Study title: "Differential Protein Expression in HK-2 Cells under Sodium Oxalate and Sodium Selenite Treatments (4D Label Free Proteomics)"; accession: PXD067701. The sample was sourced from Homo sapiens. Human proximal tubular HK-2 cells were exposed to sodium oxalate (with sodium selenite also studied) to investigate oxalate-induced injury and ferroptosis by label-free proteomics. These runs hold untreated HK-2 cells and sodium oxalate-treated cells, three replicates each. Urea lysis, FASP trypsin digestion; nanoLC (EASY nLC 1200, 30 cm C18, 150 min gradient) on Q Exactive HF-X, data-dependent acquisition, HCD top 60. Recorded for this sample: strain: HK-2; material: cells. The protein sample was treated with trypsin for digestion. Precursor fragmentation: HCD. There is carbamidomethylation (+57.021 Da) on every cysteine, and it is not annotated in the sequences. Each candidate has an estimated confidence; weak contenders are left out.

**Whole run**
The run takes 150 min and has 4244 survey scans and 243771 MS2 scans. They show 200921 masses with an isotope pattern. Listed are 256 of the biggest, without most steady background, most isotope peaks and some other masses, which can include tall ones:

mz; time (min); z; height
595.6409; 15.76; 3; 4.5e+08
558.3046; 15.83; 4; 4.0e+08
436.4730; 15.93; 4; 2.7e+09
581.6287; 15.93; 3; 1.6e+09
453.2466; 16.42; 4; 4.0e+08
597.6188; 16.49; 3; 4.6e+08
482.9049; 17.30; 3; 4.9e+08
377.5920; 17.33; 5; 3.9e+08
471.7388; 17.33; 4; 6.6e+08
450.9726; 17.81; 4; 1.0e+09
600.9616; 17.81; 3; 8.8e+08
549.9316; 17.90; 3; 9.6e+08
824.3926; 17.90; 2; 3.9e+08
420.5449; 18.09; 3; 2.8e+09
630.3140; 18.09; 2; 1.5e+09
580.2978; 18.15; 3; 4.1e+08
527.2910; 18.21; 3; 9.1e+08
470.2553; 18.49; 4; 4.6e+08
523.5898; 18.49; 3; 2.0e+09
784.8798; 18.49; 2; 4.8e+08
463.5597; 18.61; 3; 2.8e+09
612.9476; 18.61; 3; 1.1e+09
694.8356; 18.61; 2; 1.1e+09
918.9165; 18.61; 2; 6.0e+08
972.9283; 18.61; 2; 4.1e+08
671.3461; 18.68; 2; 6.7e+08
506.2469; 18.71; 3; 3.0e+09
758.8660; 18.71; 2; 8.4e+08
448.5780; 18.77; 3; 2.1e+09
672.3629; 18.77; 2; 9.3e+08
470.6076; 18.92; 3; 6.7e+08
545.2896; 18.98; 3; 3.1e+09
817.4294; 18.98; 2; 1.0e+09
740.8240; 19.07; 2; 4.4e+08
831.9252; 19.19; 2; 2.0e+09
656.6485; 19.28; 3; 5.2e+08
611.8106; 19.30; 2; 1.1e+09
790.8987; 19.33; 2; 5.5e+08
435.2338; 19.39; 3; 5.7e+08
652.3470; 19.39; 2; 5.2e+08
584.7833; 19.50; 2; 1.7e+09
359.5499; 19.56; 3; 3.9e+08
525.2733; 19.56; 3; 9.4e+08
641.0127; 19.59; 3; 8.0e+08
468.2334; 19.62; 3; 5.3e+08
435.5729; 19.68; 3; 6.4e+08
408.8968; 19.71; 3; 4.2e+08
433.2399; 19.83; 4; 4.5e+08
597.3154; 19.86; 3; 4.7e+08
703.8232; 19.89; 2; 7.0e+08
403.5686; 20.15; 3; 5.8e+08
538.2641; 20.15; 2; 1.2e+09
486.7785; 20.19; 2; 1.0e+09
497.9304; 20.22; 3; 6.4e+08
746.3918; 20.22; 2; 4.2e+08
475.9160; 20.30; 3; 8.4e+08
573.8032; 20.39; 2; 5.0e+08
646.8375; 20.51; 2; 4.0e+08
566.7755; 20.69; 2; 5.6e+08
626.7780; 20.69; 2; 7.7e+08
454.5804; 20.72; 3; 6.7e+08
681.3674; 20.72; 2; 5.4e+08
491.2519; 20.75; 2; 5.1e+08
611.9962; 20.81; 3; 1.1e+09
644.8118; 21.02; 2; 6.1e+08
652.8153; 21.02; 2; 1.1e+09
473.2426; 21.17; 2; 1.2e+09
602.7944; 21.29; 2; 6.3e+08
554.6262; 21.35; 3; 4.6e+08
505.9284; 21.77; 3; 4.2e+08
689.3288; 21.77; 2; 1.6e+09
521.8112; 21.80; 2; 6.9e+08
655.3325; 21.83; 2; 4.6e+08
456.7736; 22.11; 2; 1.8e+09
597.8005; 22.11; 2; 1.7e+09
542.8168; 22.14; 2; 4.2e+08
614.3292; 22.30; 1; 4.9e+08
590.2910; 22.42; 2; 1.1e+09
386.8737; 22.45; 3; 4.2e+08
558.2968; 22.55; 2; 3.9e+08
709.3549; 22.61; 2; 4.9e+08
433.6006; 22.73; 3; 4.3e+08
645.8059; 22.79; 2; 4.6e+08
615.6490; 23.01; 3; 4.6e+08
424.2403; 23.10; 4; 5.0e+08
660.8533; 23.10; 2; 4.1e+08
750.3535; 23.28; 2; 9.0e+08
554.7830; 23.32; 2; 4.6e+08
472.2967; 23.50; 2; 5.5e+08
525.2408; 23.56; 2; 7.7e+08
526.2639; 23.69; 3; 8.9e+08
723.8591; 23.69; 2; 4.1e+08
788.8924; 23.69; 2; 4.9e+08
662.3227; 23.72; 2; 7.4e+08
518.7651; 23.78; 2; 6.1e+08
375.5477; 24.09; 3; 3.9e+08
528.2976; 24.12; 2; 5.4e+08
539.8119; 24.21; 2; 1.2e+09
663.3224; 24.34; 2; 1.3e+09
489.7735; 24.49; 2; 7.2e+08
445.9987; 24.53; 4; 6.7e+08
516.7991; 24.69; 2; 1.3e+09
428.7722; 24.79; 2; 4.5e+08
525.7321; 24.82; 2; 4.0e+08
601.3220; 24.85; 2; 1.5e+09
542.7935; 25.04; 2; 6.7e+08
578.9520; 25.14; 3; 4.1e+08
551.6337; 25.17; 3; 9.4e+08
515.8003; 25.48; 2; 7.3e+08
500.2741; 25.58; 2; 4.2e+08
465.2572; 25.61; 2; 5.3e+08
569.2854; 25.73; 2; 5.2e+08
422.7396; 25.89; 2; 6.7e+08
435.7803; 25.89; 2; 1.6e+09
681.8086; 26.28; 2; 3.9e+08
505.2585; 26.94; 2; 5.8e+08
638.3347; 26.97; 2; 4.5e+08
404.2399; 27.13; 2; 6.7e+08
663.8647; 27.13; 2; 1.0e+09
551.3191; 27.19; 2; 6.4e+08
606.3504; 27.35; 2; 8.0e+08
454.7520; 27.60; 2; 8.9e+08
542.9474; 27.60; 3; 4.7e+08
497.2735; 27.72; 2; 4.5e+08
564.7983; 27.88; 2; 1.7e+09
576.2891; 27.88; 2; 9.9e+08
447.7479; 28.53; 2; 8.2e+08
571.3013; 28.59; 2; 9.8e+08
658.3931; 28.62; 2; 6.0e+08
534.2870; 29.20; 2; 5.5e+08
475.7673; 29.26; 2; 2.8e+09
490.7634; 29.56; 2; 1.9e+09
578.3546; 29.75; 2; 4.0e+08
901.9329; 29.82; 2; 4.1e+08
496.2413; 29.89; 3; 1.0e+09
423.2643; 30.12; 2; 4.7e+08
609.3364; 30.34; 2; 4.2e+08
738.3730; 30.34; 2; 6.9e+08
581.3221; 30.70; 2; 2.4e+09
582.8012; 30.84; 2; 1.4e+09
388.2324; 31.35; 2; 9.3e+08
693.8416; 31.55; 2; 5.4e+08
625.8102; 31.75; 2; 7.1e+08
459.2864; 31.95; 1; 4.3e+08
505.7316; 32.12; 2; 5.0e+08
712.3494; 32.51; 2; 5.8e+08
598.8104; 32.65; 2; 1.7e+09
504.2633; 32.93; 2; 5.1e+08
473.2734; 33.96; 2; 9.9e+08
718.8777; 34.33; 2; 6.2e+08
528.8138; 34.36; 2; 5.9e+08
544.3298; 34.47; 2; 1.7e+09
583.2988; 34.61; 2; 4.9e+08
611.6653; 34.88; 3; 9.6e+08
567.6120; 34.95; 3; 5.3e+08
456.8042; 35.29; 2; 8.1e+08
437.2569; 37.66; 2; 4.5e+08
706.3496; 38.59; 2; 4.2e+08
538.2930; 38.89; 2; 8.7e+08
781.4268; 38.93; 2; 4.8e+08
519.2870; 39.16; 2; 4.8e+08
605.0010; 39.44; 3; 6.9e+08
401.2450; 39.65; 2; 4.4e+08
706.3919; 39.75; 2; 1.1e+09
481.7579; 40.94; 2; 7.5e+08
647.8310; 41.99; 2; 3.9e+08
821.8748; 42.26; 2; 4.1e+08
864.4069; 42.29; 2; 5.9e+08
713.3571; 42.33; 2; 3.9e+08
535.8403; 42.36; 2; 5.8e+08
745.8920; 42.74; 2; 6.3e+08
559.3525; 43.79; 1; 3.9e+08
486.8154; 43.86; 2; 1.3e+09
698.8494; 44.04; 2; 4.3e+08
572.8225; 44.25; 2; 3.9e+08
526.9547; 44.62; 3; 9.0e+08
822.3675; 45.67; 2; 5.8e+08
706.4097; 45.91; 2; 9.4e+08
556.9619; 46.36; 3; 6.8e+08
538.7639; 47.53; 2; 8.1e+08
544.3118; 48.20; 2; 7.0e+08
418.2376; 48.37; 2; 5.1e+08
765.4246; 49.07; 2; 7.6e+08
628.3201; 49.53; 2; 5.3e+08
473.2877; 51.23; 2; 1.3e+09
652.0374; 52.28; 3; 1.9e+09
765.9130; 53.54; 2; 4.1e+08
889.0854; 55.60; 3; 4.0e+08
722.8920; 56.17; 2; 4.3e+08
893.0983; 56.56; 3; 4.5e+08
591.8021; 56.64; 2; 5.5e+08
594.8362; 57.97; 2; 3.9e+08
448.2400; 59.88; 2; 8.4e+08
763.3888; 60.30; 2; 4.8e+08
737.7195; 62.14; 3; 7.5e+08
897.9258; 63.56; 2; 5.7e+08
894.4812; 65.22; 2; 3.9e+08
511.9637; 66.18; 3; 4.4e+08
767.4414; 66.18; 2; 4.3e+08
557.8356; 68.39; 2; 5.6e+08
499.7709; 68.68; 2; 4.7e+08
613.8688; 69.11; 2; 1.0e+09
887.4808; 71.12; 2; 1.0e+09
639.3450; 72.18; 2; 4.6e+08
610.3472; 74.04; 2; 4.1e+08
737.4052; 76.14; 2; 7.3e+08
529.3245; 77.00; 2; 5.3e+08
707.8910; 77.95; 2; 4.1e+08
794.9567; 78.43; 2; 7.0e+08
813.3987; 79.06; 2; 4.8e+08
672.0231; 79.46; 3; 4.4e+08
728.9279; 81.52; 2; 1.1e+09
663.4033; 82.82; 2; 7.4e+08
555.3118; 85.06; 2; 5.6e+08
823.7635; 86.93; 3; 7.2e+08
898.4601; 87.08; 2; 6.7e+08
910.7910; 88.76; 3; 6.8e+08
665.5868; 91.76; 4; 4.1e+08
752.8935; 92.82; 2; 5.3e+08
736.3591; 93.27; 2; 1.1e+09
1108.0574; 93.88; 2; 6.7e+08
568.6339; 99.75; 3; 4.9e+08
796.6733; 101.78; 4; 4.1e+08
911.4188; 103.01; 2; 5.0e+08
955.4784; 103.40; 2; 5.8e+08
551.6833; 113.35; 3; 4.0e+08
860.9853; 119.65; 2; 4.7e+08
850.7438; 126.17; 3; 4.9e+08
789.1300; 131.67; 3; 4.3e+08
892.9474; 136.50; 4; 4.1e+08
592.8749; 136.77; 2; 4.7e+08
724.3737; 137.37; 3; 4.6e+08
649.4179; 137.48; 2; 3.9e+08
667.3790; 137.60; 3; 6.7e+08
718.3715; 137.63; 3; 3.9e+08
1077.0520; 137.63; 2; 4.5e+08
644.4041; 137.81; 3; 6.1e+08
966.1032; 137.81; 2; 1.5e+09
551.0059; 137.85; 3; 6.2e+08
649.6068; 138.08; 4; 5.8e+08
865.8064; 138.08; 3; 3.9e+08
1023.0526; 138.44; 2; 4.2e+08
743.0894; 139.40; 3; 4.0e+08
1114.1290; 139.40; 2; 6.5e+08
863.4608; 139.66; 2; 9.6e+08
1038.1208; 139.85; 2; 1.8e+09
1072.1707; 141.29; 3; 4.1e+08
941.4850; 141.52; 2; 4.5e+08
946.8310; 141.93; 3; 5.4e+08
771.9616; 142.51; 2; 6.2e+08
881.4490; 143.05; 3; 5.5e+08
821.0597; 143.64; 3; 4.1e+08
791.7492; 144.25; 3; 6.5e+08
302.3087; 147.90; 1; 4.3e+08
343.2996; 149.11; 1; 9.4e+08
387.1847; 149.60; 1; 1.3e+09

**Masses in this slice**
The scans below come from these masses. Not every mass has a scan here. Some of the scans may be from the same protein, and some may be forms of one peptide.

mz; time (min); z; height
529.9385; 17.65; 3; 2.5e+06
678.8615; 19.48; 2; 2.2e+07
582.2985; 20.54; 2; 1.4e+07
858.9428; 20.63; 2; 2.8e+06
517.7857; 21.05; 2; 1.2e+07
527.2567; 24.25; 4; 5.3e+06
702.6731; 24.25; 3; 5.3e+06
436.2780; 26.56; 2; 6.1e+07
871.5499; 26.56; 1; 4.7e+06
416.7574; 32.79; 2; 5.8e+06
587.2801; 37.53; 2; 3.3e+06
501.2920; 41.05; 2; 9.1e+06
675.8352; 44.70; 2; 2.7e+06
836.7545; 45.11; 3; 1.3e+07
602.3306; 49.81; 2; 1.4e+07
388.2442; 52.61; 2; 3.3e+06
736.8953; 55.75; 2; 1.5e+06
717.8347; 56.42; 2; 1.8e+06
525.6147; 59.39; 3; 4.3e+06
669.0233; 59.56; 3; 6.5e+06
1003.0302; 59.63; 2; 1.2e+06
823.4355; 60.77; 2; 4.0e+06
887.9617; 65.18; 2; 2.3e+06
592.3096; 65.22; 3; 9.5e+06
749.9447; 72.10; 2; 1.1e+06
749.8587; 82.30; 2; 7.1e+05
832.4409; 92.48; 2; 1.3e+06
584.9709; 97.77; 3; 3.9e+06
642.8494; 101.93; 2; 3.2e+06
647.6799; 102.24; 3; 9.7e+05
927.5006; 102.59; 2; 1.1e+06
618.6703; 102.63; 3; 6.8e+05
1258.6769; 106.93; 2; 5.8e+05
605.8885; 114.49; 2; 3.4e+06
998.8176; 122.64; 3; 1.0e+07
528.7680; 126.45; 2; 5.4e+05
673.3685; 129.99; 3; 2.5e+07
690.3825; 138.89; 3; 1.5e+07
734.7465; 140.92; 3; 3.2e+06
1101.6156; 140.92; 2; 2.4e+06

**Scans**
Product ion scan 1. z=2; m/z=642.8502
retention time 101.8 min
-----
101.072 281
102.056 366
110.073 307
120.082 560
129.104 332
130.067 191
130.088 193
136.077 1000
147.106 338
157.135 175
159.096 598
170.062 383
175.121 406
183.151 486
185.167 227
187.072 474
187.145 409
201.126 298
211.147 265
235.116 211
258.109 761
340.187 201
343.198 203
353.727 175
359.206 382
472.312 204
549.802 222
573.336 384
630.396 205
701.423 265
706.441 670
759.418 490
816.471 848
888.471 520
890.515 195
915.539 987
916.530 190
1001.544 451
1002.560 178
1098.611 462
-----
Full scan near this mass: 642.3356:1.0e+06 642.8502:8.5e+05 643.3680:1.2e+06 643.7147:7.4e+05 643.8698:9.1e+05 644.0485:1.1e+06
Assignments: y(1) +R at 175.121, y(3) +PS at 359.206, y(5) +TI at 573.336, y(6) +W at 759.418, y(7) +E at 888.471, y(8) +L at 1001.544, y(9) +P at 1098.611, y(9)++ at 549.802, a(1) at 159.096, internal PLE at 340.187, Imm-E at 102.056
Best match: WPLEWTIPSR, confident
From: Thioredoxin reductase 1, cytoplasmic (TXNRD1, Q16881)

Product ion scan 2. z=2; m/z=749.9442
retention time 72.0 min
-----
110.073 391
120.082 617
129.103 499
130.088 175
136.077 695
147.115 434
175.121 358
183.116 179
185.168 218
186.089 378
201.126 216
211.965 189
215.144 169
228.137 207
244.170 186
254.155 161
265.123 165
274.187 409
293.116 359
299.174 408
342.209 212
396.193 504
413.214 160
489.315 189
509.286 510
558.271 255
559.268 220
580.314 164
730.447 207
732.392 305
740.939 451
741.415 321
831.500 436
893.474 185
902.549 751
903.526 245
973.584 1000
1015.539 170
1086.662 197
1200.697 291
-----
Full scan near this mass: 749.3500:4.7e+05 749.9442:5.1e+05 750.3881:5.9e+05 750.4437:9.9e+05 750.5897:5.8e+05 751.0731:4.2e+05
Assignments: y(1) +K at 147.115, y(5) at 489.315, y(8) +AAV at 730.447, y(9) +T at 831.500, y(10) +A at 902.549, y(11) +A at 973.584, y(12) +L at 1086.662, y(13) +N at 1200.697, b(2) +QG at 186.089, b(3) +L at 299.174, b(4) +N at 413.214, y(1)-H2O at 129.103, y(1)-NH3 at 130.088, b(4)-NH3 at 396.193, b(5)-NH3 at 509.286, b(6)-NH3 at 580.314, b(10)-H2O at 893.474, prec-H2O++ at 740.939, prec-NH3++ at 741.415, internal VT-H2O at 183.116, internal VT at 201.126, internal LN at 228.137
Best match: QGLNLAATAAVTAAVK, probable
From: Receptor expression-enhancing protein 3 (REEP3, Q6NUK4)

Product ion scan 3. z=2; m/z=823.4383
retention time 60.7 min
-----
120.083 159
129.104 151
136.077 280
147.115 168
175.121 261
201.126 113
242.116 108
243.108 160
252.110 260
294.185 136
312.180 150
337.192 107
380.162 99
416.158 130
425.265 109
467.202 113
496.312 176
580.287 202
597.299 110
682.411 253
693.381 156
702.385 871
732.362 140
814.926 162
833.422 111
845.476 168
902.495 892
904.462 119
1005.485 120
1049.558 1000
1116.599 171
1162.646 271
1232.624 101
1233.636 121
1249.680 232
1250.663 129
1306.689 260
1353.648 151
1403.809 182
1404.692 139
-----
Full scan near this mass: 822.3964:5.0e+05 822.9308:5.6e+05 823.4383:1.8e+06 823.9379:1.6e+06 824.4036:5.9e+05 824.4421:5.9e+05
Assignments: y(1) +R at 175.121, y(2) +H at 312.180, y(3) +L at 425.265, y(4) +A at 496.312, y(6) +SV at 682.411, y(7) +Y at 845.476, y(8) +G at 902.495, y(9) +F at 1049.558, y(10) +L at 1162.646, y(11) +S at 1249.680, y(12) +G at 1306.689, y(13)++ +P at 702.385, b(3) +AGN at 243.108, b(7) at 597.299, y(11)-NH3 at 1232.624, y(13)-H2O++ at 693.381, b(5)-NH3 at 380.162, b(7)-NH3 at 580.287, prec-NH3++ at 814.926, internal SL at 201.126, internal PGS at 242.116, Imm-F at 120.083, Imm-Y at 136.077, y(11)-NH3 isotope at 1233.636
Best match: AGNPGSLFGYSVALHR, confident
From: Integrin alpha-3 (ITGA3, P26006)

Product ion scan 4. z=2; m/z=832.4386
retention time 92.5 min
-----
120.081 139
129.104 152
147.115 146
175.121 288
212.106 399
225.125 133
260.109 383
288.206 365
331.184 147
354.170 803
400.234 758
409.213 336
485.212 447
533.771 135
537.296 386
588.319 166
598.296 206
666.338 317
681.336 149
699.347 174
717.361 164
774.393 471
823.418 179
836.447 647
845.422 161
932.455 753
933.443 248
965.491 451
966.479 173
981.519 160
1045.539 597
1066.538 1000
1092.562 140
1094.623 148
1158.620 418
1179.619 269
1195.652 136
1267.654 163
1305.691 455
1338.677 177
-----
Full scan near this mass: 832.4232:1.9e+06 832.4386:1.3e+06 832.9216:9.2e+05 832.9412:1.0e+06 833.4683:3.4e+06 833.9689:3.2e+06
Assignments: y(1) +R at 175.121, y(2) +L at 288.206, y(6) at 588.319, y(7) +E at 717.361, y(8) +Q at 845.422, y(9) +S at 932.455, y(10) +L at 1045.539, y(11) +L at 1158.620, y(12) +F at 1305.691, b(3) +MGA at 260.109, y(7)-H2O at 699.347, Imm-F at 120.081
Best match: MGAVFLLSQEAGGDLR, confident
From: Integrin alpha-3 (ITGA3, P26006)

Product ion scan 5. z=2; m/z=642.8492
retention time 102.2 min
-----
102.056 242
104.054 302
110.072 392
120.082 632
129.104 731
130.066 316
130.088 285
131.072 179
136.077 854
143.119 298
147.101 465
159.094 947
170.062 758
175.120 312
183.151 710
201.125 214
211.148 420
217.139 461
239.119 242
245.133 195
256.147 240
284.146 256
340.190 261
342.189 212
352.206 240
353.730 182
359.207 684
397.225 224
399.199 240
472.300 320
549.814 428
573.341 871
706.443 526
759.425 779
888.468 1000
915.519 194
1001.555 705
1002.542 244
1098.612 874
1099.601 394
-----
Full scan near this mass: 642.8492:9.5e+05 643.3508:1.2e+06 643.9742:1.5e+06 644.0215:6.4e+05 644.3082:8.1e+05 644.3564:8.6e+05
The same precursor as scan 1 and at about the same time. Shared peaks include scan 1's y(1), y(3), y(5), y(6), y(7), y(8), y(9) and y(9)++.
Assignments: y(1) +R at 175.120, y(3) +PS at 359.207, y(4) +I at 472.300, y(5) +T at 573.341, y(6) +W at 759.425, y(7) +E at 888.468, y(8) +L at 1001.555, y(9) +P at 1098.612, y(9)++ at 549.814, b(2) +WP at 284.146, b(3) +L at 397.225, a(2) at 256.147, internal PLE at 340.190, Imm-E at 102.056, Imm-W at 159.094
Best match: WPLEWTIPSR, confident
From: Thioredoxin reductase 1, cytoplasmic (TXNRD1, Q16881)

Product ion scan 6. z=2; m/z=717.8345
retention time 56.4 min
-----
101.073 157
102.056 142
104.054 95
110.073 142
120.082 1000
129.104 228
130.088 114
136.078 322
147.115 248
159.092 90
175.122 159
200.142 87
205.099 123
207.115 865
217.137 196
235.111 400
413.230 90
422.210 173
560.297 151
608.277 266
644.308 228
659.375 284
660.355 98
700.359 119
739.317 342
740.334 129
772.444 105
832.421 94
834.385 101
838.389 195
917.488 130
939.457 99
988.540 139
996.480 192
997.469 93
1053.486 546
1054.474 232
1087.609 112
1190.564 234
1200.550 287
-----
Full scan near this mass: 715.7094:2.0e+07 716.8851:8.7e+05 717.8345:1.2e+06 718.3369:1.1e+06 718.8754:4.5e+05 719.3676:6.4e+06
Assignments: y(1) +K at 147.115, y(4) +SGM at 422.210, y(6) +GE at 608.277, y(7) +M at 739.317, y(8) +V at 838.389, y(11) +GGT at 1053.486, y(12) +F at 1200.550, b(2) +SF at 235.111, y(1)-H2O at 129.104, y(1)-NH3 at 130.088, a(2) at 207.115, internal FG at 205.099, Imm-E at 102.056, Imm-M at 104.054, Imm-F at 120.082
Best match: SFFGGTVMGESGMK, confident
From: Integrin alpha-3 (ITGA3, P26006)

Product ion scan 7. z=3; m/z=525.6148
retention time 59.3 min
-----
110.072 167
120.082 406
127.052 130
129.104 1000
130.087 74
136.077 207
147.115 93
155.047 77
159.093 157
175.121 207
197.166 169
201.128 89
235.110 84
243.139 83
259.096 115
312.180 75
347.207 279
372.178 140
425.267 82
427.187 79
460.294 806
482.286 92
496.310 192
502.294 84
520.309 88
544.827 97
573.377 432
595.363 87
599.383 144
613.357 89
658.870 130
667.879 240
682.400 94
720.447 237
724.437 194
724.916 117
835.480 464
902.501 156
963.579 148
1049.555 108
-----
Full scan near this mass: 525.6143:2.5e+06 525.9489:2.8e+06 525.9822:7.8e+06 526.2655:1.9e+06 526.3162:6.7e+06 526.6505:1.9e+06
Relative to scan 3, the neutral mass is about 71.04 Da lighter. The peaks in common include scan 3's y(1), y(2), y(3), y(4), y(6), y(8) and y(9).
Assignments: y(1) +R at 175.121, y(2) +H at 312.180, y(3) +L at 425.267, y(4) +A at 496.310, y(5) +V at 595.363, y(6) +S at 682.400, y(8) +GY at 902.501, y(9) +F at 1049.555, b(2)-NH3 at 155.047, Imm-H at 110.072, Imm-F at 120.082, Imm-Y at 136.077
Best match: GNPGSLFGYSVALHR, probable
From: Integrin alpha-3 (ITGA3, P26006)

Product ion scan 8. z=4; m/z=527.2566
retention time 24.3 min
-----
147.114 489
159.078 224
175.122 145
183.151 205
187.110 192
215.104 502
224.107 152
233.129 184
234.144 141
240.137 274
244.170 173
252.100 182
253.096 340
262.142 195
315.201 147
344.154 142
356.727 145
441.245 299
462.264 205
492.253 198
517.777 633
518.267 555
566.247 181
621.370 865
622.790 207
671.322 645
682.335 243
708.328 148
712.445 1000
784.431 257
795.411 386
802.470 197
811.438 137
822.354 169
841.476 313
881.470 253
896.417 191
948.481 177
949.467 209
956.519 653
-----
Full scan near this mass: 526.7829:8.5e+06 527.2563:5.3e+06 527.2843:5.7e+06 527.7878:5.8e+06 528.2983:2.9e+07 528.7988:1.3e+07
Assignments: y(1) +R at 175.122, y(6) at 822.354, y(8)+++ +AH at 344.154, y(9)++ +T at 566.247, y(10)++ +L at 622.790, y(11)++ +P at 671.322, b(2) +TG at 159.078, b(5) +AVY at 492.253
Best match: TGAVYLCPLTAHKDDCER, probable
From: Integrin alpha-3 (ITGA3, P26006)

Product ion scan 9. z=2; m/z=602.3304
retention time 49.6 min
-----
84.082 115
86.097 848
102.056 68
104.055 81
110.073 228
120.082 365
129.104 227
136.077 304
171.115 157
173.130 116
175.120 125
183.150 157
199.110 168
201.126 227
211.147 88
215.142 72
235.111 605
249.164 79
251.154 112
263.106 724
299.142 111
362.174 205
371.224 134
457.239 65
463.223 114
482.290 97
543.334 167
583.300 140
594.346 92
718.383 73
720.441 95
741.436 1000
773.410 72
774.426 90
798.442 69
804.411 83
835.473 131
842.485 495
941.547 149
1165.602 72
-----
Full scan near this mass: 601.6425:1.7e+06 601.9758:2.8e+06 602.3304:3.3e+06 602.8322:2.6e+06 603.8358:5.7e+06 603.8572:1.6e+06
Assignments: y(1) +R at 175.120, y(5) at 543.334, y(7) +PT at 741.436, y(7)++ at 371.224, y(8) +T at 842.485, y(9) +V at 941.547, b(2) +DF at 263.106, b(3) +V at 362.174, b(4) +T at 463.223, a(2) at 235.111, internal LG at 171.115, internal VT-CO at 173.130, internal PL-CO at 183.150, internal TP at 199.110, internal VT at 201.126, internal PL at 211.147, Imm-L/I at 86.097, Imm-F at 120.082
Best match: DFVTPTPLGTR, confident
From: Thioredoxin reductase 1, cytoplasmic (TXNRD1, Q16881)

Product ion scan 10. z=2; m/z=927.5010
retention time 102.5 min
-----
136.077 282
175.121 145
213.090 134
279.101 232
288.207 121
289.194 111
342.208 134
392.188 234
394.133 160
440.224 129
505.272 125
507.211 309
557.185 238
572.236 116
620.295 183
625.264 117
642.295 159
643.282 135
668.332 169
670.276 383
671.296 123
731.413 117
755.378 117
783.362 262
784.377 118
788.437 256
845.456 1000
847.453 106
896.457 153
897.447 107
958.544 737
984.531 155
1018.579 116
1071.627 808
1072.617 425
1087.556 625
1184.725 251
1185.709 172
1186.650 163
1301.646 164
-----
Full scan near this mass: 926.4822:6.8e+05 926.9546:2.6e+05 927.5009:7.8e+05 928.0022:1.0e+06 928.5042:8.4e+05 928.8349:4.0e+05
Assignments: y(3) +AAK at 289.194, y(9) at 731.413, y(10) +G at 788.437, y(11) +G at 845.456, y(12) +I at 958.544, y(13) +I at 1071.627, y(14) +I at 1184.725, b(2) +YD at 279.101, b(5) +YDL at 670.276, b(6) +I at 783.362, b(7) +I at 896.457, internal DLI at 342.208, internal YDL at 392.188, internal YDLI at 505.272, internal DYDL at 507.211, Imm-Y at 136.077
Best match: YDYDLIIIGGGSGGLAAAK, probable
From: Thioredoxin reductase 1, cytoplasmic (TXNRD1, Q16881)

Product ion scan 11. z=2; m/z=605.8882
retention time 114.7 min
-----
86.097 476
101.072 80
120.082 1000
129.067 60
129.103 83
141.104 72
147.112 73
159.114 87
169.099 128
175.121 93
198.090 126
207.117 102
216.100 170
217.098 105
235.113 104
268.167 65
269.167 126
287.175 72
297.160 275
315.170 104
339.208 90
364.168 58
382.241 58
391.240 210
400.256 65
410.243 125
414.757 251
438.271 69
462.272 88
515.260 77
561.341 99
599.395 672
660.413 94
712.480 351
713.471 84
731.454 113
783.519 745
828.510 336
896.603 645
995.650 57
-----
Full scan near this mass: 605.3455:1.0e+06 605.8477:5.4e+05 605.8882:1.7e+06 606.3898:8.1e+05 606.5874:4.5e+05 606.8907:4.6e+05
Assignments: y(1) +R at 175.121, y(5) at 599.395, y(6) +L at 712.480, y(7) +A at 783.519, y(8) +L at 896.603, b(2) +GA at 129.067, b(3) +S at 216.100, b(4) +V at 315.170, b(3)-H2O at 198.090, b(4)-H2O at 297.160, b(5)-H2O at 410.243, a(2) at 101.072, a(4) at 287.175, Imm-L/I at 86.097
Best match: GASVLALPLLTR, confident
From: Protein-S-isoprenylcysteine O-methyltransferase (ICMT, O60725)

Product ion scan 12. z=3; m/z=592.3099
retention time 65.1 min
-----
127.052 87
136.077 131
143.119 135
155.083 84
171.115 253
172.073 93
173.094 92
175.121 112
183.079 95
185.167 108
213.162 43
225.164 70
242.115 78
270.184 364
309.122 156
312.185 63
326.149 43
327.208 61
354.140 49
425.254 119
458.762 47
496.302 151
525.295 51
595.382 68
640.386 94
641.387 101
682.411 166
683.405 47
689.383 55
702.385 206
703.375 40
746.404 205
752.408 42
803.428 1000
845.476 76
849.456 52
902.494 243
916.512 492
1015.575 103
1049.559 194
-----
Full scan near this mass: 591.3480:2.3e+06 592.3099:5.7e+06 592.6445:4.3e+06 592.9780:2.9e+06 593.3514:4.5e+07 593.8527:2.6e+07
Relative to scan 3, this peptide measures about 129.05 Da heavier. Recurring here: that scan's y(1), y(2), y(4), y(6), y(7), y(8), y(9) and y(13)++.
Assignments: y(1) +R at 175.121, y(2) +H at 312.185, y(4) +AL at 496.302, y(5) +V at 595.382, y(6) +S at 682.411, y(7) +Y at 845.476, y(8) +G at 902.494, y(9) +F at 1049.559, y(9)++ at 525.295, y(13)++ at 702.385, b(2)-H2O at 183.079, b(4)-H2O at 354.140, a(2) at 173.094, internal PGS at 242.115, internal GNPG at 326.149, Imm-Y at 136.077
Best match: EAGNPGSLFGYSVALHR, confident
From: Integrin alpha-3 (ITGA3, P26006)

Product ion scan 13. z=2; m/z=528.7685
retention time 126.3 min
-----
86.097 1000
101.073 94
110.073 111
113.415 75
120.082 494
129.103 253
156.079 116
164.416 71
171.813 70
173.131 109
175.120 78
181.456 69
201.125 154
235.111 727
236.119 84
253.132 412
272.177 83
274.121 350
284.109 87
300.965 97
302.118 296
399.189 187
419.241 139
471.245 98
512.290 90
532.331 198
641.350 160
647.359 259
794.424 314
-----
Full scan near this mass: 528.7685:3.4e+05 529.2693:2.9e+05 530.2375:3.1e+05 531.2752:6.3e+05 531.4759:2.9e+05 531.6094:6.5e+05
Assignments: y(1) +R at 175.120, y(2) +P at 272.177, y(3) +F at 419.241, y(4) +I at 532.331, y(5) +D at 647.359, y(6) +F at 794.424, y(7)++ +F at 471.245, a(2) at 235.111, Imm-L/I at 86.097, Imm-F at 120.082
Best match: DFFDIFPR, confident
From: von Willebrand factor A domain-containing protein 8 (VWA8, A3KMH1)

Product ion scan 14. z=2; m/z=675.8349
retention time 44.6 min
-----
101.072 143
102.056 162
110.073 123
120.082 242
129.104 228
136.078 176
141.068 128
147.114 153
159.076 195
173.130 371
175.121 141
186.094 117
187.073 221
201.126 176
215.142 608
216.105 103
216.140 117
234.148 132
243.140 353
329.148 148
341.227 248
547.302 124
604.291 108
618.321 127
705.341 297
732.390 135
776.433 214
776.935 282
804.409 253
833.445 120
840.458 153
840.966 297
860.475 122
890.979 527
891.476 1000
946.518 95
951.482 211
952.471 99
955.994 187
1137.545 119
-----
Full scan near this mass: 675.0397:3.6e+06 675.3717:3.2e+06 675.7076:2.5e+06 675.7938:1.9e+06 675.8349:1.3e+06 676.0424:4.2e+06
Assignments: y(1) +R at 175.121, y(5) at 604.291, y(6) +T at 705.341, y(7) +V at 804.409, y(8) +F at 951.482, y(10) +DA at 1137.545, b(3) +VND at 329.148, Imm-E at 102.056, Imm-F at 120.082
Best match: VNDAFVTGEWGR, confident
From: Peroxiredoxin-5, mitochondrial (PRDX5, P30044)

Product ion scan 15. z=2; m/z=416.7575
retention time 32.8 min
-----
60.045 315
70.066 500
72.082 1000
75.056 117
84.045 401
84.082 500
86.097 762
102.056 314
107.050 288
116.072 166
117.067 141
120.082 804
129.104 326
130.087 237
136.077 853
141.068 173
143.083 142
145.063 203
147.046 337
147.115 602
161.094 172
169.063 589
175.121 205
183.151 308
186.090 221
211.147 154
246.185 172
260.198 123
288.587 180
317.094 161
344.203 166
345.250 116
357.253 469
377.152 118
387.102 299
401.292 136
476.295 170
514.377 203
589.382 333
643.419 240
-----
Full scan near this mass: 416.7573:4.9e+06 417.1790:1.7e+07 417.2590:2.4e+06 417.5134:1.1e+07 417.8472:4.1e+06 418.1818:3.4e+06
Assignments: y(1) +K at 147.115, y(2) +V at 246.185, y(3) +V at 345.250, y(4) +M at 476.295, y(5) +L at 589.382, b(2) +SG at 145.063, y(1)-H2O at 129.104, y(1)-NH3 at 130.087, a(1) at 60.045, a(2) at 117.067, internal VLM at 344.203, Imm-V at 72.082, Imm-K-NH3 at 84.082, Imm-L/I at 86.097
Best match: SGVLMVVK, confident
From: COX assembly mitochondrial protein homolog (CMC1, Q7Z7K0)

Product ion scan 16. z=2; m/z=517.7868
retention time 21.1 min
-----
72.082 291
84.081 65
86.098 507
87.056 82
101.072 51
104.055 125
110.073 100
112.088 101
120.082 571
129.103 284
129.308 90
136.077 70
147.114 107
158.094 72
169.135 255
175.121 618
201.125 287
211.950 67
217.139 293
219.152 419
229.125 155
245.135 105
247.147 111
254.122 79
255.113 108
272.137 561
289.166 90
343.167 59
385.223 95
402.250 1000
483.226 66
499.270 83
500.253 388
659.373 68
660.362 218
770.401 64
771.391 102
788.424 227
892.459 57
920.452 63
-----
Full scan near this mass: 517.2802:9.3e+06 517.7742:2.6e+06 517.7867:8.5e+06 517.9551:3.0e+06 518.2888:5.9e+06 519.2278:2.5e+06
Assignments: y(1) +K at 147.114, y(6) at 659.373, y(7) +E at 788.424, b(2) +FV at 247.147, y(1)-H2O at 129.103, y(7)-H2O at 770.401, y(7)-NH3 at 771.391, a(2) at 219.152, Imm-V at 72.082, Imm-K-NH3 at 84.081, Imm-L/I at 86.098, Imm-Q at 101.072, Imm-F at 120.082
Best match: FVEQAEALK, possible
From: Peroxiredoxin-5, mitochondrial (PRDX5, P30044), if the peptide is right

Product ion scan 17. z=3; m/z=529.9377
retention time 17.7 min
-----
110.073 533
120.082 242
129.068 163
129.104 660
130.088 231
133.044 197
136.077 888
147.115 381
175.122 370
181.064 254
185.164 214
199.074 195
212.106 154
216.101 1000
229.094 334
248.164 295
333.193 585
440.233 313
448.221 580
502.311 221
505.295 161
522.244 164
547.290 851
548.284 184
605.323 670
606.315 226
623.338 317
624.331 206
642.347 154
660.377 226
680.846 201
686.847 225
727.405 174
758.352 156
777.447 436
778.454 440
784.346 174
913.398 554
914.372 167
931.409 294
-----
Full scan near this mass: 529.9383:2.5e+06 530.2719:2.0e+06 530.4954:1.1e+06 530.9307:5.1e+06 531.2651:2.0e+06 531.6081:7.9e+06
Assignments: y(1) +K at 147.115, y(2) +T at 248.164, y(5) +SAV at 505.295, y(11)++ at 605.323, y(12)++ +Y at 686.847, b(2) +SQ at 216.101, y(1)-H2O at 129.104, y(1)-NH3 at 130.088, y(10)-NH3++ at 548.284, b(2)-NH3 at 199.074, Imm-H at 110.073, Imm-Y at 136.077
Best match: SQYPNENLHSAVTK, probable
From: von Willebrand factor A domain-containing protein 8 (VWA8, A3KMH1)

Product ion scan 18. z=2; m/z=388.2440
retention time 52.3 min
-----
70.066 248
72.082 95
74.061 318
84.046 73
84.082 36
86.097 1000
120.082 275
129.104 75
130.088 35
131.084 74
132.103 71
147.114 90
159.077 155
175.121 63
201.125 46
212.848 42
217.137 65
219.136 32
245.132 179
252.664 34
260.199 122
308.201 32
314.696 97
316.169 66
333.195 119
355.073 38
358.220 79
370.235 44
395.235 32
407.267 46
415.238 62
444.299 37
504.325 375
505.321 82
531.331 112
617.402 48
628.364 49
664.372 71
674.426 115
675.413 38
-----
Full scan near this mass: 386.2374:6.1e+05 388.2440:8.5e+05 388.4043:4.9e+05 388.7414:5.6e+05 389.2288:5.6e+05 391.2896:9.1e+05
Assignments: y(1) +K at 147.114, y(2) +I at 260.199, y(3) +F at 407.267, y(4) +P at 504.325, y(4)++ at 252.664, y(5) +L at 617.402, y(6) +G at 674.426, b(2) +TG at 159.077, y(1)-H2O at 129.104, y(1)-NH3 at 130.088, a(1) at 74.061, a(2) at 131.084, internal GLPF at 415.238, Imm-P at 70.066, Imm-K-NH3 at 84.082, Imm-L/I at 86.097, Imm-F at 120.082
Best match: TGLPFIK, confident
From: Protein-S-isoprenylcysteine O-methyltransferase (ICMT, O60725)

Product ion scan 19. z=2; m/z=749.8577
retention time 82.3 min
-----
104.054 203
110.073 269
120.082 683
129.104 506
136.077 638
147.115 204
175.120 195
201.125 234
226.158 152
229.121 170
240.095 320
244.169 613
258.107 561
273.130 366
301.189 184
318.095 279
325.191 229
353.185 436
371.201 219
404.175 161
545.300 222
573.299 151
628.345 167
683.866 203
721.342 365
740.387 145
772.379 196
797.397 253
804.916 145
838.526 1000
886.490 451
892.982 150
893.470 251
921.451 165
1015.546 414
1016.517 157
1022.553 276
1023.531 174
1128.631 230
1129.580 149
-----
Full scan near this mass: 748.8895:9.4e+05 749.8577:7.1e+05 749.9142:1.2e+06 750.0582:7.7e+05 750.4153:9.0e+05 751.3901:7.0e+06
Assignments: y(1) +K at 147.115, y(3) +PG at 301.189, y(6) +PYC at 721.342, y(8) +SL at 921.451, b(3) +SDD at 318.095, y(1)-H2O at 129.104, Imm-F at 120.082, Imm-Y at 136.077
Best match: SDDLFSLPYCPGK, likely
From: Thioredoxin reductase 1, cytoplasmic (TXNRD1, Q16881) (or a close relative), if the peptide is right

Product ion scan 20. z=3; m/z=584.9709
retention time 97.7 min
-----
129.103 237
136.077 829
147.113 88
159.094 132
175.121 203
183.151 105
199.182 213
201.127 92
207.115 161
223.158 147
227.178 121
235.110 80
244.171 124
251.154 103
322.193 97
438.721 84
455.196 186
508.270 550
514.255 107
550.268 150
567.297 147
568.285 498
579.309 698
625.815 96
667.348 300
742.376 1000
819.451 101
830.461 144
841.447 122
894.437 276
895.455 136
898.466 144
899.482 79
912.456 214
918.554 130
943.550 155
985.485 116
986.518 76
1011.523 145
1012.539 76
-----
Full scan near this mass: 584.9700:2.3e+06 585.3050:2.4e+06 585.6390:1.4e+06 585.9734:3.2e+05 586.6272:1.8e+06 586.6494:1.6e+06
Assignments: y(1) +R at 175.121, y(2) +F at 322.193, y(3) +W at 508.270, y(4) +A at 579.309, y(5) +Y at 742.376, y(6) +V at 841.447, y(7) +G at 898.466, b(4) at 455.196, b(5) +L at 568.285, b(6) +V at 667.348, b(9) +TSG at 912.456, b(10) +V at 1011.523, b(5)-H2O at 550.268, b(9)-H2O at 894.437, internal VT at 201.127, internal YA-CO at 207.115, internal YA at 235.110, Imm-Y at 136.077, Imm-W at 159.094
Best match: DTHTLVTSGVYAWFR, confident
From: Protein-S-isoprenylcysteine O-methyltransferase (ICMT, O60725)

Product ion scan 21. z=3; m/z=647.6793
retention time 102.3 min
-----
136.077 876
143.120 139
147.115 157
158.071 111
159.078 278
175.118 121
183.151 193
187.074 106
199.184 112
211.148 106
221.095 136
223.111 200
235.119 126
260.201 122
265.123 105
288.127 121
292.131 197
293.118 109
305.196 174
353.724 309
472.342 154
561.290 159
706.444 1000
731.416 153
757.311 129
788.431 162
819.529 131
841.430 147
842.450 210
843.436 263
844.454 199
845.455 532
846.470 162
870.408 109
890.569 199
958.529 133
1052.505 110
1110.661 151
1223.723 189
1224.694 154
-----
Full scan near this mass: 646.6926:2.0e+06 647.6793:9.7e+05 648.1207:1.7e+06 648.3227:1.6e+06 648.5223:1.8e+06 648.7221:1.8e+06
Against scan 10, the neutral mass is about 87.03 Da heavier. Recurring here: scan 10's y(9), y(10), y(11) and y(12). Moved by the same mass: that scan's b(5) to 757.311 (b(6) here), b(6) to 870.408 (b(7) here).
Assignments: y(1) +K at 147.115, y(9) at 731.416, y(10) +G at 788.431, y(11) +G at 845.455, y(12) +I at 958.529, b(6) at 757.311, b(7) +I at 870.408, a(2) at 223.111, Imm-Y at 136.077
Best match: SYDYDLIIIGGGSGGLAAAK, probable
From: Thioredoxin reductase 1, cytoplasmic (TXNRD1, Q16881)

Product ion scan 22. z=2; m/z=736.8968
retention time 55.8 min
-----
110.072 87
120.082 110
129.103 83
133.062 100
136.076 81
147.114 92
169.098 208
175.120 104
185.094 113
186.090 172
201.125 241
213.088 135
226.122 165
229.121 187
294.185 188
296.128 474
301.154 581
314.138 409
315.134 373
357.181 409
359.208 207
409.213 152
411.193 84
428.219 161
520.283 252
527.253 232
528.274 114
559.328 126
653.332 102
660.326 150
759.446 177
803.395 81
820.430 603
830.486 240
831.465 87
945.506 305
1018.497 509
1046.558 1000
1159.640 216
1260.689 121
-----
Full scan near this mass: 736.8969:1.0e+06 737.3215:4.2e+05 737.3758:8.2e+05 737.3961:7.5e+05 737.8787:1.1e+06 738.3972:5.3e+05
Assignments: y(1) +R at 175.120, y(3) +PS at 359.208, y(5) +SL at 559.328, y(7) +SL at 759.446, y(8) +A at 830.486, y(9) +D at 945.506, y(10) +T at 1046.558, y(11) +I at 1159.640, y(12) +T at 1260.689, b(2) +DP at 213.088, b(3) +T at 314.138, b(5) +IT at 528.274, b(3)-H2O at 296.128, b(4)-H2O at 409.213, a(2) at 185.094, internal SL at 201.125
Best match: DPTITDASLSLPSR, confident
From: Caldesmon (CALD1, Q05682)

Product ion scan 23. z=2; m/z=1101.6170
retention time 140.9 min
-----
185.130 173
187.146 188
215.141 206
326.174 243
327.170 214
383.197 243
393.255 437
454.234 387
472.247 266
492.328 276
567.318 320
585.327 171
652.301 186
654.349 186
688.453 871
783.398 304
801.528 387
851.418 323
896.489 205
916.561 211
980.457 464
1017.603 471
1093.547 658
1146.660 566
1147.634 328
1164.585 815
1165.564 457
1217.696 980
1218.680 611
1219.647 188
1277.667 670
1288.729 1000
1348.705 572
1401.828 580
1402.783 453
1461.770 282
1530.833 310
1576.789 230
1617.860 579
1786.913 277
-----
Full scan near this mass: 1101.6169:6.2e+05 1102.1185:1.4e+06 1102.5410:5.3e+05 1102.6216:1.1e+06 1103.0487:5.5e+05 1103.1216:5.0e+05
Assignments: y(3) +FVK at 393.255, y(4) +V at 492.328, y(6) +PV at 688.453, y(7) +L at 801.528, y(8) +D at 916.561, y(9) +T at 1017.603, y(10) +E at 1146.660, y(11) +A at 1217.696, y(12) +A at 1288.729, y(13) +L at 1401.828, y(14) +E at 1530.833, y(15) +S at 1617.860, b(2) +AL at 185.130, b(5) +EGT at 472.247, b(6) +L at 585.327, b(5)-H2O at 454.234, b(6)-H2O at 567.318, b(7)-H2O at 654.349, b(8)-H2O at 783.398, b(9)-H2O at 896.489, internal TL-CO at 187.146, internal TL at 215.141, internal DLP at 326.174
Best match: ALEGTLSELAAETDLPVVFVK, confident
From: Thioredoxin reductase 1, cytoplasmic (TXNRD1, Q16881)

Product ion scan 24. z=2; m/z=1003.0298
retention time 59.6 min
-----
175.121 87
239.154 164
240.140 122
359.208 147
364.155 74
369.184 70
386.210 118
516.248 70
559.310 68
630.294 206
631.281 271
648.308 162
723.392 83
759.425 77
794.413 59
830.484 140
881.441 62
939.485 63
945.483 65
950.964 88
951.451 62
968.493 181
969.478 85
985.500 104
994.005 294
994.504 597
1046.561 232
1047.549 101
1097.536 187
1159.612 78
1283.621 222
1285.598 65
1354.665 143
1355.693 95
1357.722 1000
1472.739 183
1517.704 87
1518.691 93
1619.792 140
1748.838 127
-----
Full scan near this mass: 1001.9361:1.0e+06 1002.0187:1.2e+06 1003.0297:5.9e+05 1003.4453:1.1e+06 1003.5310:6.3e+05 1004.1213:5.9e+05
Against scan 22, the neutral mass is about 532.27 Da heavier. The peaks in common include that scan's y(1), y(3), y(8) and y(10).
Assignments: y(1) +R at 175.121, y(3) +PS at 359.208, y(5) +SL at 559.310, y(7) +SL at 759.425, y(8) +A at 830.484, y(9) +D at 945.483, y(10) +T at 1046.561, y(11) +I at 1159.612, y(13) +PT at 1357.722, y(14) +D at 1472.739, y(15) +F at 1619.792, y(16) +E at 1748.838, b(3) +QKE at 386.210, b(5) +FD at 648.308, b(2)-H2O at 239.154, b(3)-NH3 at 369.184, b(4)-NH3 at 516.248, b(5)-H2O at 630.294, b(5)-NH3 at 631.281, prec-H2O++ at 994.005, prec-NH3++ at 994.504
Best match: QKEFDPTITDASLSLPSR, confident
From: Caldesmon (CALD1, Q05682)

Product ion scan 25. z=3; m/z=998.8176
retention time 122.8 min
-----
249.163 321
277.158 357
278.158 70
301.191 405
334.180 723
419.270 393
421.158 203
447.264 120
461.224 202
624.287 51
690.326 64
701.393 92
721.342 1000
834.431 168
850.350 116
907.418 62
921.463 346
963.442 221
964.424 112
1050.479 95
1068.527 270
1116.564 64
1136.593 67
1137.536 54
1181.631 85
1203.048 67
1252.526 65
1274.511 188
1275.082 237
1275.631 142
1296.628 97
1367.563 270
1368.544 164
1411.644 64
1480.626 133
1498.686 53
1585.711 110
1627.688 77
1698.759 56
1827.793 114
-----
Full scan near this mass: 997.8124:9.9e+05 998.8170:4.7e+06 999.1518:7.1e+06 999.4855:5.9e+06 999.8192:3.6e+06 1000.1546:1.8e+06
Assignments: y(3) +PGK at 301.191, y(4) +C at 461.224, y(5) +Y at 624.287, y(6) +P at 721.342, y(7) +L at 834.431, y(8) +S at 921.463, y(9) +F at 1068.527, y(10) +L at 1181.631, y(11) +D at 1296.628, y(12) +D at 1411.644, y(13) +S at 1498.686, y(14) +S at 1585.711, b(2) +YL at 277.158, b(3) +G at 334.180, b(4) +I at 447.264, b(10) at 1136.593, b(15) at 1698.759, b(16)++ +D at 907.418, b(20)++ at 1137.536, a(2) at 249.163, a(4) at 419.270, internal PYC at 421.158
Best match: YLGIPGDKEYCISSDDLFSLPYCPGK, confident
From: Thioredoxin reductase 1, cytoplasmic (TXNRD1, Q16881)

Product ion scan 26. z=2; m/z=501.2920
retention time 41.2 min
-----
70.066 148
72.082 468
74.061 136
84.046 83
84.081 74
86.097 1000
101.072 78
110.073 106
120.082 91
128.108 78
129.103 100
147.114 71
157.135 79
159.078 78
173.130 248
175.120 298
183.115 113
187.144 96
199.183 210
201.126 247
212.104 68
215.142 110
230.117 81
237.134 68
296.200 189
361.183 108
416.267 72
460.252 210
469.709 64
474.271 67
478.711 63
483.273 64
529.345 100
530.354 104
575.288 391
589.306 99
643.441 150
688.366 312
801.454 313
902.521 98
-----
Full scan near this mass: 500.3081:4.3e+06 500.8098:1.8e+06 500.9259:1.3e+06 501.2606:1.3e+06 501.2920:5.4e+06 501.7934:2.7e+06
Assignments: y(1) +R at 175.120, y(3) +EG at 361.183, y(4) +L at 474.271, y(6) +DV at 688.366, y(7) +L at 801.454, b(2) +TV at 201.126, b(2)-H2O at 183.115, b(3)-H2O at 296.200, a(1) at 74.061, a(2) at 173.130, Imm-V at 72.082, Imm-E-H2O at 84.046, Imm-L/I at 86.097
Best match: TVLDVLEGR, confident
From: von Willebrand factor A domain-containing protein 8 (VWA8, A3KMH1)

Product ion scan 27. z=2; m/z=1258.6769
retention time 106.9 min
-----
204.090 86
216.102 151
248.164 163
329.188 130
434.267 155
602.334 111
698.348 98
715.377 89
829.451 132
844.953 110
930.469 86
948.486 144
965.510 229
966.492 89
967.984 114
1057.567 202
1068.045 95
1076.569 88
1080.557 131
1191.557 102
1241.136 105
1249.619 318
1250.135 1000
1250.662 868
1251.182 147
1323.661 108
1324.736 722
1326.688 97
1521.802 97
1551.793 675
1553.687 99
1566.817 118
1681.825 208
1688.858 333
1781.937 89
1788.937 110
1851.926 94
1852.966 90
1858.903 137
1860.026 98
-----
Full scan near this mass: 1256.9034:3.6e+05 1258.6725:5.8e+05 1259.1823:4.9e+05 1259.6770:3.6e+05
Assignments: y(2) +TK at 248.164, y(4) +SV at 434.267, y(14) at 1551.793, y(15) +H at 1688.858, y(15)++ at 844.953, y(20)++ at 1080.557, b(7) at 715.377, b(9) +IH at 965.510, b(7)-NH3 at 698.348, b(9)-NH3 at 948.486, b(17)-NH3 at 1851.926, a(3) at 329.188, prec-NH3++ at 1250.135
Best match: QLDSTIGIHPVCAEVFTTLSVTK, possible
From: Thioredoxin reductase 1, cytoplasmic (TXNRD1, Q16881), if the peptide is right

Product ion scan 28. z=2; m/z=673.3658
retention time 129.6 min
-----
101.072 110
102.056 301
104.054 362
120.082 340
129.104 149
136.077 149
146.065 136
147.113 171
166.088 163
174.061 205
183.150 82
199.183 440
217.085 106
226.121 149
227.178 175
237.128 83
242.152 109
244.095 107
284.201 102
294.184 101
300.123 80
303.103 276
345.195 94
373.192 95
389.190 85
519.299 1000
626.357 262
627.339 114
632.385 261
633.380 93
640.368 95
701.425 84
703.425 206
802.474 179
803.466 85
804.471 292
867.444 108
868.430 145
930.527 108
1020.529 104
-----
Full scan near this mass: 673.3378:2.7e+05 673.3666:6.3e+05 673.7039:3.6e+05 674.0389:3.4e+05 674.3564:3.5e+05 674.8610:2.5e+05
Assignments: y(1) +K at 147.113, y(6) at 701.425, y(7) +T at 802.474, y(8) +Q at 930.527, b(1) +(ac)-M at 174.061, b(2) +E at 303.103, y(1)-H2O at 129.104, b(7)-H2O at 868.430, a(1) at 146.065, Imm-Q at 101.072, Imm-E at 102.056, Imm-M at 104.054
Best match: (ac)-MELQTLQEALK, confident
From: PHD finger protein 21A (PHF21A, Q96BD5)
Probably mixed in: IIGLDQVAGMSETALPGAFK/3 at m/z 673.37, with b(2) at 227.178, b(3) at 284.201, y(2) at 294.184, y(5) at 519.299, y(6) at 632.385, b(6) at 640.368, y(8) at 804.471

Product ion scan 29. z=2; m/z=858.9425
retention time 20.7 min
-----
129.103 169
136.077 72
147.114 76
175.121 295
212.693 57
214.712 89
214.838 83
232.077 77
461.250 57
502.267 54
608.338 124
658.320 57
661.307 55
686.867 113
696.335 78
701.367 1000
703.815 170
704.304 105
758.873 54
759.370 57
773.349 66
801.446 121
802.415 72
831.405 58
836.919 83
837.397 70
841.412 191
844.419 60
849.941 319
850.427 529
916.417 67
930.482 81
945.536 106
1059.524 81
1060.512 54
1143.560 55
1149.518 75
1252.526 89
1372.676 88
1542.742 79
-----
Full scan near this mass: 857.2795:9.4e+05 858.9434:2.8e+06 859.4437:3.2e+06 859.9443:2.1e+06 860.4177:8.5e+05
Assignments: y(1) +R at 175.121, y(4) +TAN at 461.250, y(7) +LNL at 801.446, y(8) +E at 930.482, y(9) +E at 1059.524, y(10)++ +R at 608.338, y(12)++ +GE at 701.367, y(13)++ +D at 758.873, b(6) at 658.320, b(8) +EE at 916.417, b(14) at 1542.742, prec-H2O++ at 849.941, prec-NH3++ at 850.427, y(13)++ isotope at 759.370
Best match: ISDGEREELNLTANR, confident
From: BAG family molecular chaperone regulator 2 (BAG2, O95816)

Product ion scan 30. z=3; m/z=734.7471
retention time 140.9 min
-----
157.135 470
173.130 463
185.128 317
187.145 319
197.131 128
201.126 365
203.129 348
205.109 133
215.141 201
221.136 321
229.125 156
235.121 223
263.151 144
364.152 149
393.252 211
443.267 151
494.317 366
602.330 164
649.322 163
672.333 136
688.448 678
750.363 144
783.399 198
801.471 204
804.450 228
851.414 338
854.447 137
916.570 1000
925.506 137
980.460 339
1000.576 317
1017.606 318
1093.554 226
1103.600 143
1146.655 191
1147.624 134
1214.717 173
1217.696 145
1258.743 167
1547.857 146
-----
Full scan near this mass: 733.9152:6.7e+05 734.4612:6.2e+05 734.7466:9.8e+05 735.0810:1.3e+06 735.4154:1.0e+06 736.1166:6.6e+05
Same neutral mass as scan 23, in a different charge state and at about the same time. The peaks in common include that scan's b(2), y(3), y(6), y(8), y(9), y(10) and y(11).
Assignments: y(3) +FVK at 393.252, y(3)++ at 197.131, y(6) +PVV at 688.448, y(8) +DL at 916.570, y(9) +T at 1017.606, y(10) +E at 1146.655, y(11) +A at 1217.696, b(2) +AL at 185.128, y(9)-NH3 at 1000.576, b(8)-H2O at 783.399, a(2) at 157.135
Best match: ALEGTLSELAAETDLPVVFVK, probable
From: Thioredoxin reductase 1, cytoplasmic (TXNRD1, Q16881)

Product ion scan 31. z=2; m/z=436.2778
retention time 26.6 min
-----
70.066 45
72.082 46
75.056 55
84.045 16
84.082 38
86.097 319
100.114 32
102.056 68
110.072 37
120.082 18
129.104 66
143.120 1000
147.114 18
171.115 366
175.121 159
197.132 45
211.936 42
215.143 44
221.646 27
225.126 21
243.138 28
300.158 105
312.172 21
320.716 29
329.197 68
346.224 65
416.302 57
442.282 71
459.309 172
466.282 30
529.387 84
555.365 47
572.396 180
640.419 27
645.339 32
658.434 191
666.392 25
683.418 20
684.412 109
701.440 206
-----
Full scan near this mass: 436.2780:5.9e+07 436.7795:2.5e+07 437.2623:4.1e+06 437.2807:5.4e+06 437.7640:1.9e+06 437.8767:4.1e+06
Assignments: y(1) +R at 175.121, y(3) +LK at 416.302, y(5) +GV at 572.396, y(6) +E at 701.440, b(2) +AV at 171.115, b(3) +E at 300.158, y(5)-NH3 at 555.365, y(6)-H2O at 683.418, y(6)-NH3 at 684.412, a(2) at 143.120, Imm-V at 72.082, Imm-E-H2O at 84.045, Imm-K-NH3 at 84.082, Imm-L/I at 86.097, Imm-E at 102.056
Best match: AVEGVLKR, probable
From: von Willebrand factor A domain-containing protein 8 (VWA8, A3KMH1)

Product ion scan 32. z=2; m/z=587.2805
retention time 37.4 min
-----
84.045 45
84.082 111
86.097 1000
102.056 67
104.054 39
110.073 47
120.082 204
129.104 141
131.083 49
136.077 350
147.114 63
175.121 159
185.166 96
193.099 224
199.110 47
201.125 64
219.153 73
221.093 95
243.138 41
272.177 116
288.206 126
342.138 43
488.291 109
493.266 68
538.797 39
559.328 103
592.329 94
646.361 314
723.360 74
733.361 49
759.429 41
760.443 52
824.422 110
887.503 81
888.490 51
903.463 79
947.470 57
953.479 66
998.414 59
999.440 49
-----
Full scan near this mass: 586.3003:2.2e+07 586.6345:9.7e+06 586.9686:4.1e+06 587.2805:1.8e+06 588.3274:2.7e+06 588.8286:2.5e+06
Assignments: y(1) +R at 175.121, y(4) +NFG at 493.266, y(5) +V at 592.329, y(6) +M at 723.360, y(7) +T at 824.422, y(8) +E at 953.479, b(2) +GY at 221.093, b(9) at 999.440, a(2) at 193.099, Imm-E-H2O at 84.045, Imm-E at 102.056, Imm-M at 104.054, Imm-F at 120.082, Imm-Y at 136.077
Best match: GYETMVNFGR, confident
From: Receptor expression-enhancing protein 3 (REEP3, Q6NUK4)

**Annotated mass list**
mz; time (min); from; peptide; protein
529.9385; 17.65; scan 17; SQYPNENLHSAVTK; VWA8
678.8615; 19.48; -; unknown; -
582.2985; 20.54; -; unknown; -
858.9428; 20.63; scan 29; ISDGEREELNLTANR; BAG2
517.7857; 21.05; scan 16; FVEQAEALK (uncertain); PRDX5, if the peptide is right
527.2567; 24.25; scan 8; TGAVYLCPLTAHKDDCER; ITGA3
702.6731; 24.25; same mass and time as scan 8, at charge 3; TGAVYLCPLTAHKDDCER; ITGA3
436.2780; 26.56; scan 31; AVEGVLKR; VWA8
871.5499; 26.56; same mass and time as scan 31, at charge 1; AVEGVLKR; VWA8
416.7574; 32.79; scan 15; SGVLMVVK; CMC1
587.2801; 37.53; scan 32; GYETMVNFGR; REEP3
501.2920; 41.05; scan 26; TVLDVLEGR; VWA8
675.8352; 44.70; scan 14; VNDAFVTGEWGR; PRDX5
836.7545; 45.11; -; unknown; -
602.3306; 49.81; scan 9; DFVTPTPLGTR; TXNRD1
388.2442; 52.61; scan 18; TGLPFIK; ICMT
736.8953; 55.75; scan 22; DPTITDASLSLPSR; CALD1
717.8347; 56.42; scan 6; SFFGGTVMGESGMK; ITGA3
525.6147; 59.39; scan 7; GNPGSLFGYSVALHR; ITGA3
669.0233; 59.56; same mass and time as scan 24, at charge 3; QKEFDPTITDASLSLPSR; CALD1
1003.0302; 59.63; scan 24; QKEFDPTITDASLSLPSR; CALD1
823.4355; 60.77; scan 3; AGNPGSLFGYSVALHR; ITGA3
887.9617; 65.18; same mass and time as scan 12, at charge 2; EAGNPGSLFGYSVALHR; ITGA3
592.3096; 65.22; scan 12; EAGNPGSLFGYSVALHR; ITGA3
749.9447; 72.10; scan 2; QGLNLAATAAVTAAVK; REEP3
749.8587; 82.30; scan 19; SDDLFSLPYCPGK (uncertain); TXNRD1 (or a close relative), if the peptide is right
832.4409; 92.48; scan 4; MGAVFLLSQEAGGDLR; ITGA3
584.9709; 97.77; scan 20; DTHTLVTSGVYAWFR; ICMT
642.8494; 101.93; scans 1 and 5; WPLEWTIPSR; TXNRD1
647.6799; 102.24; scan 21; SYDYDLIIIGGGSGGLAAAK; TXNRD1
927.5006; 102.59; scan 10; YDYDLIIIGGGSGGLAAAK; TXNRD1
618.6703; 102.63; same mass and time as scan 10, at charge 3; YDYDLIIIGGGSGGLAAAK; TXNRD1
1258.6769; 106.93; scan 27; QLDSTIGIHPVCAEVFTTLSVTK (uncertain); TXNRD1, if the peptide is right
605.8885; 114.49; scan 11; GASVLALPLLTR; ICMT
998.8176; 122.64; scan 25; YLGIPGDKEYCISSDDLFSLPYCPGK; TXNRD1
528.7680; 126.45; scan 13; DFFDIFPR; VWA8
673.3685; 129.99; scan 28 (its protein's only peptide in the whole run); (ac)-MELQTLQEALK; PHF21A (rests on one peptide)
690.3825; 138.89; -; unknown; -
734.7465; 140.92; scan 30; ALEGTLSELAAETDLPVVFVK; TXNRD1
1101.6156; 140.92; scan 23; ALEGTLSELAAETDLPVVFVK; TXNRD1

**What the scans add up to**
- Scans 1, 5, 9, 10, 21, 23, 25 and 30: 6 peptides of Thioredoxin reductase 1, cytoplasmic (TXNRD1, Q16881). These scans cover residues 106-126, 160-179, 192-202, 317-342 and 557-566 of its 649 residues. Scans 19 and 27 may belong here too.
- Scans 2 and 32: 2 peptides of Receptor expression-enhancing protein 3 (REEP3, Q6NUK4). These scans cover residues 114-139 of its 255 residues.
- Scans 3, 4, 6, 7, 8 and 12: 6 peptides of Integrin alpha-3 (ITGA3, P26006). These scans cover residues 44-60, 88-105, 278-293 and 773-786 of its 1051 residues.
- Scans 11, 18 and 20: 3 peptides of Protein-S-isoprenylcysteine O-methyltransferase (ICMT, O60725). These scans cover residues 24-35, 195-209 and 272-278 of its 284 residues.
- Scans 13, 17, 26 and 31: 4 peptides of von Willebrand factor A domain-containing protein 8 (VWA8, A3KMH1). These scans cover residues 354-361, 670-683, 1152-1159 and 1251-1259 of its 1905 residues.
- Scans 22 and 24: 2 peptides of Caldesmon (CALD1, Q05682). These scans cover residues 118-135 of its 793 residues.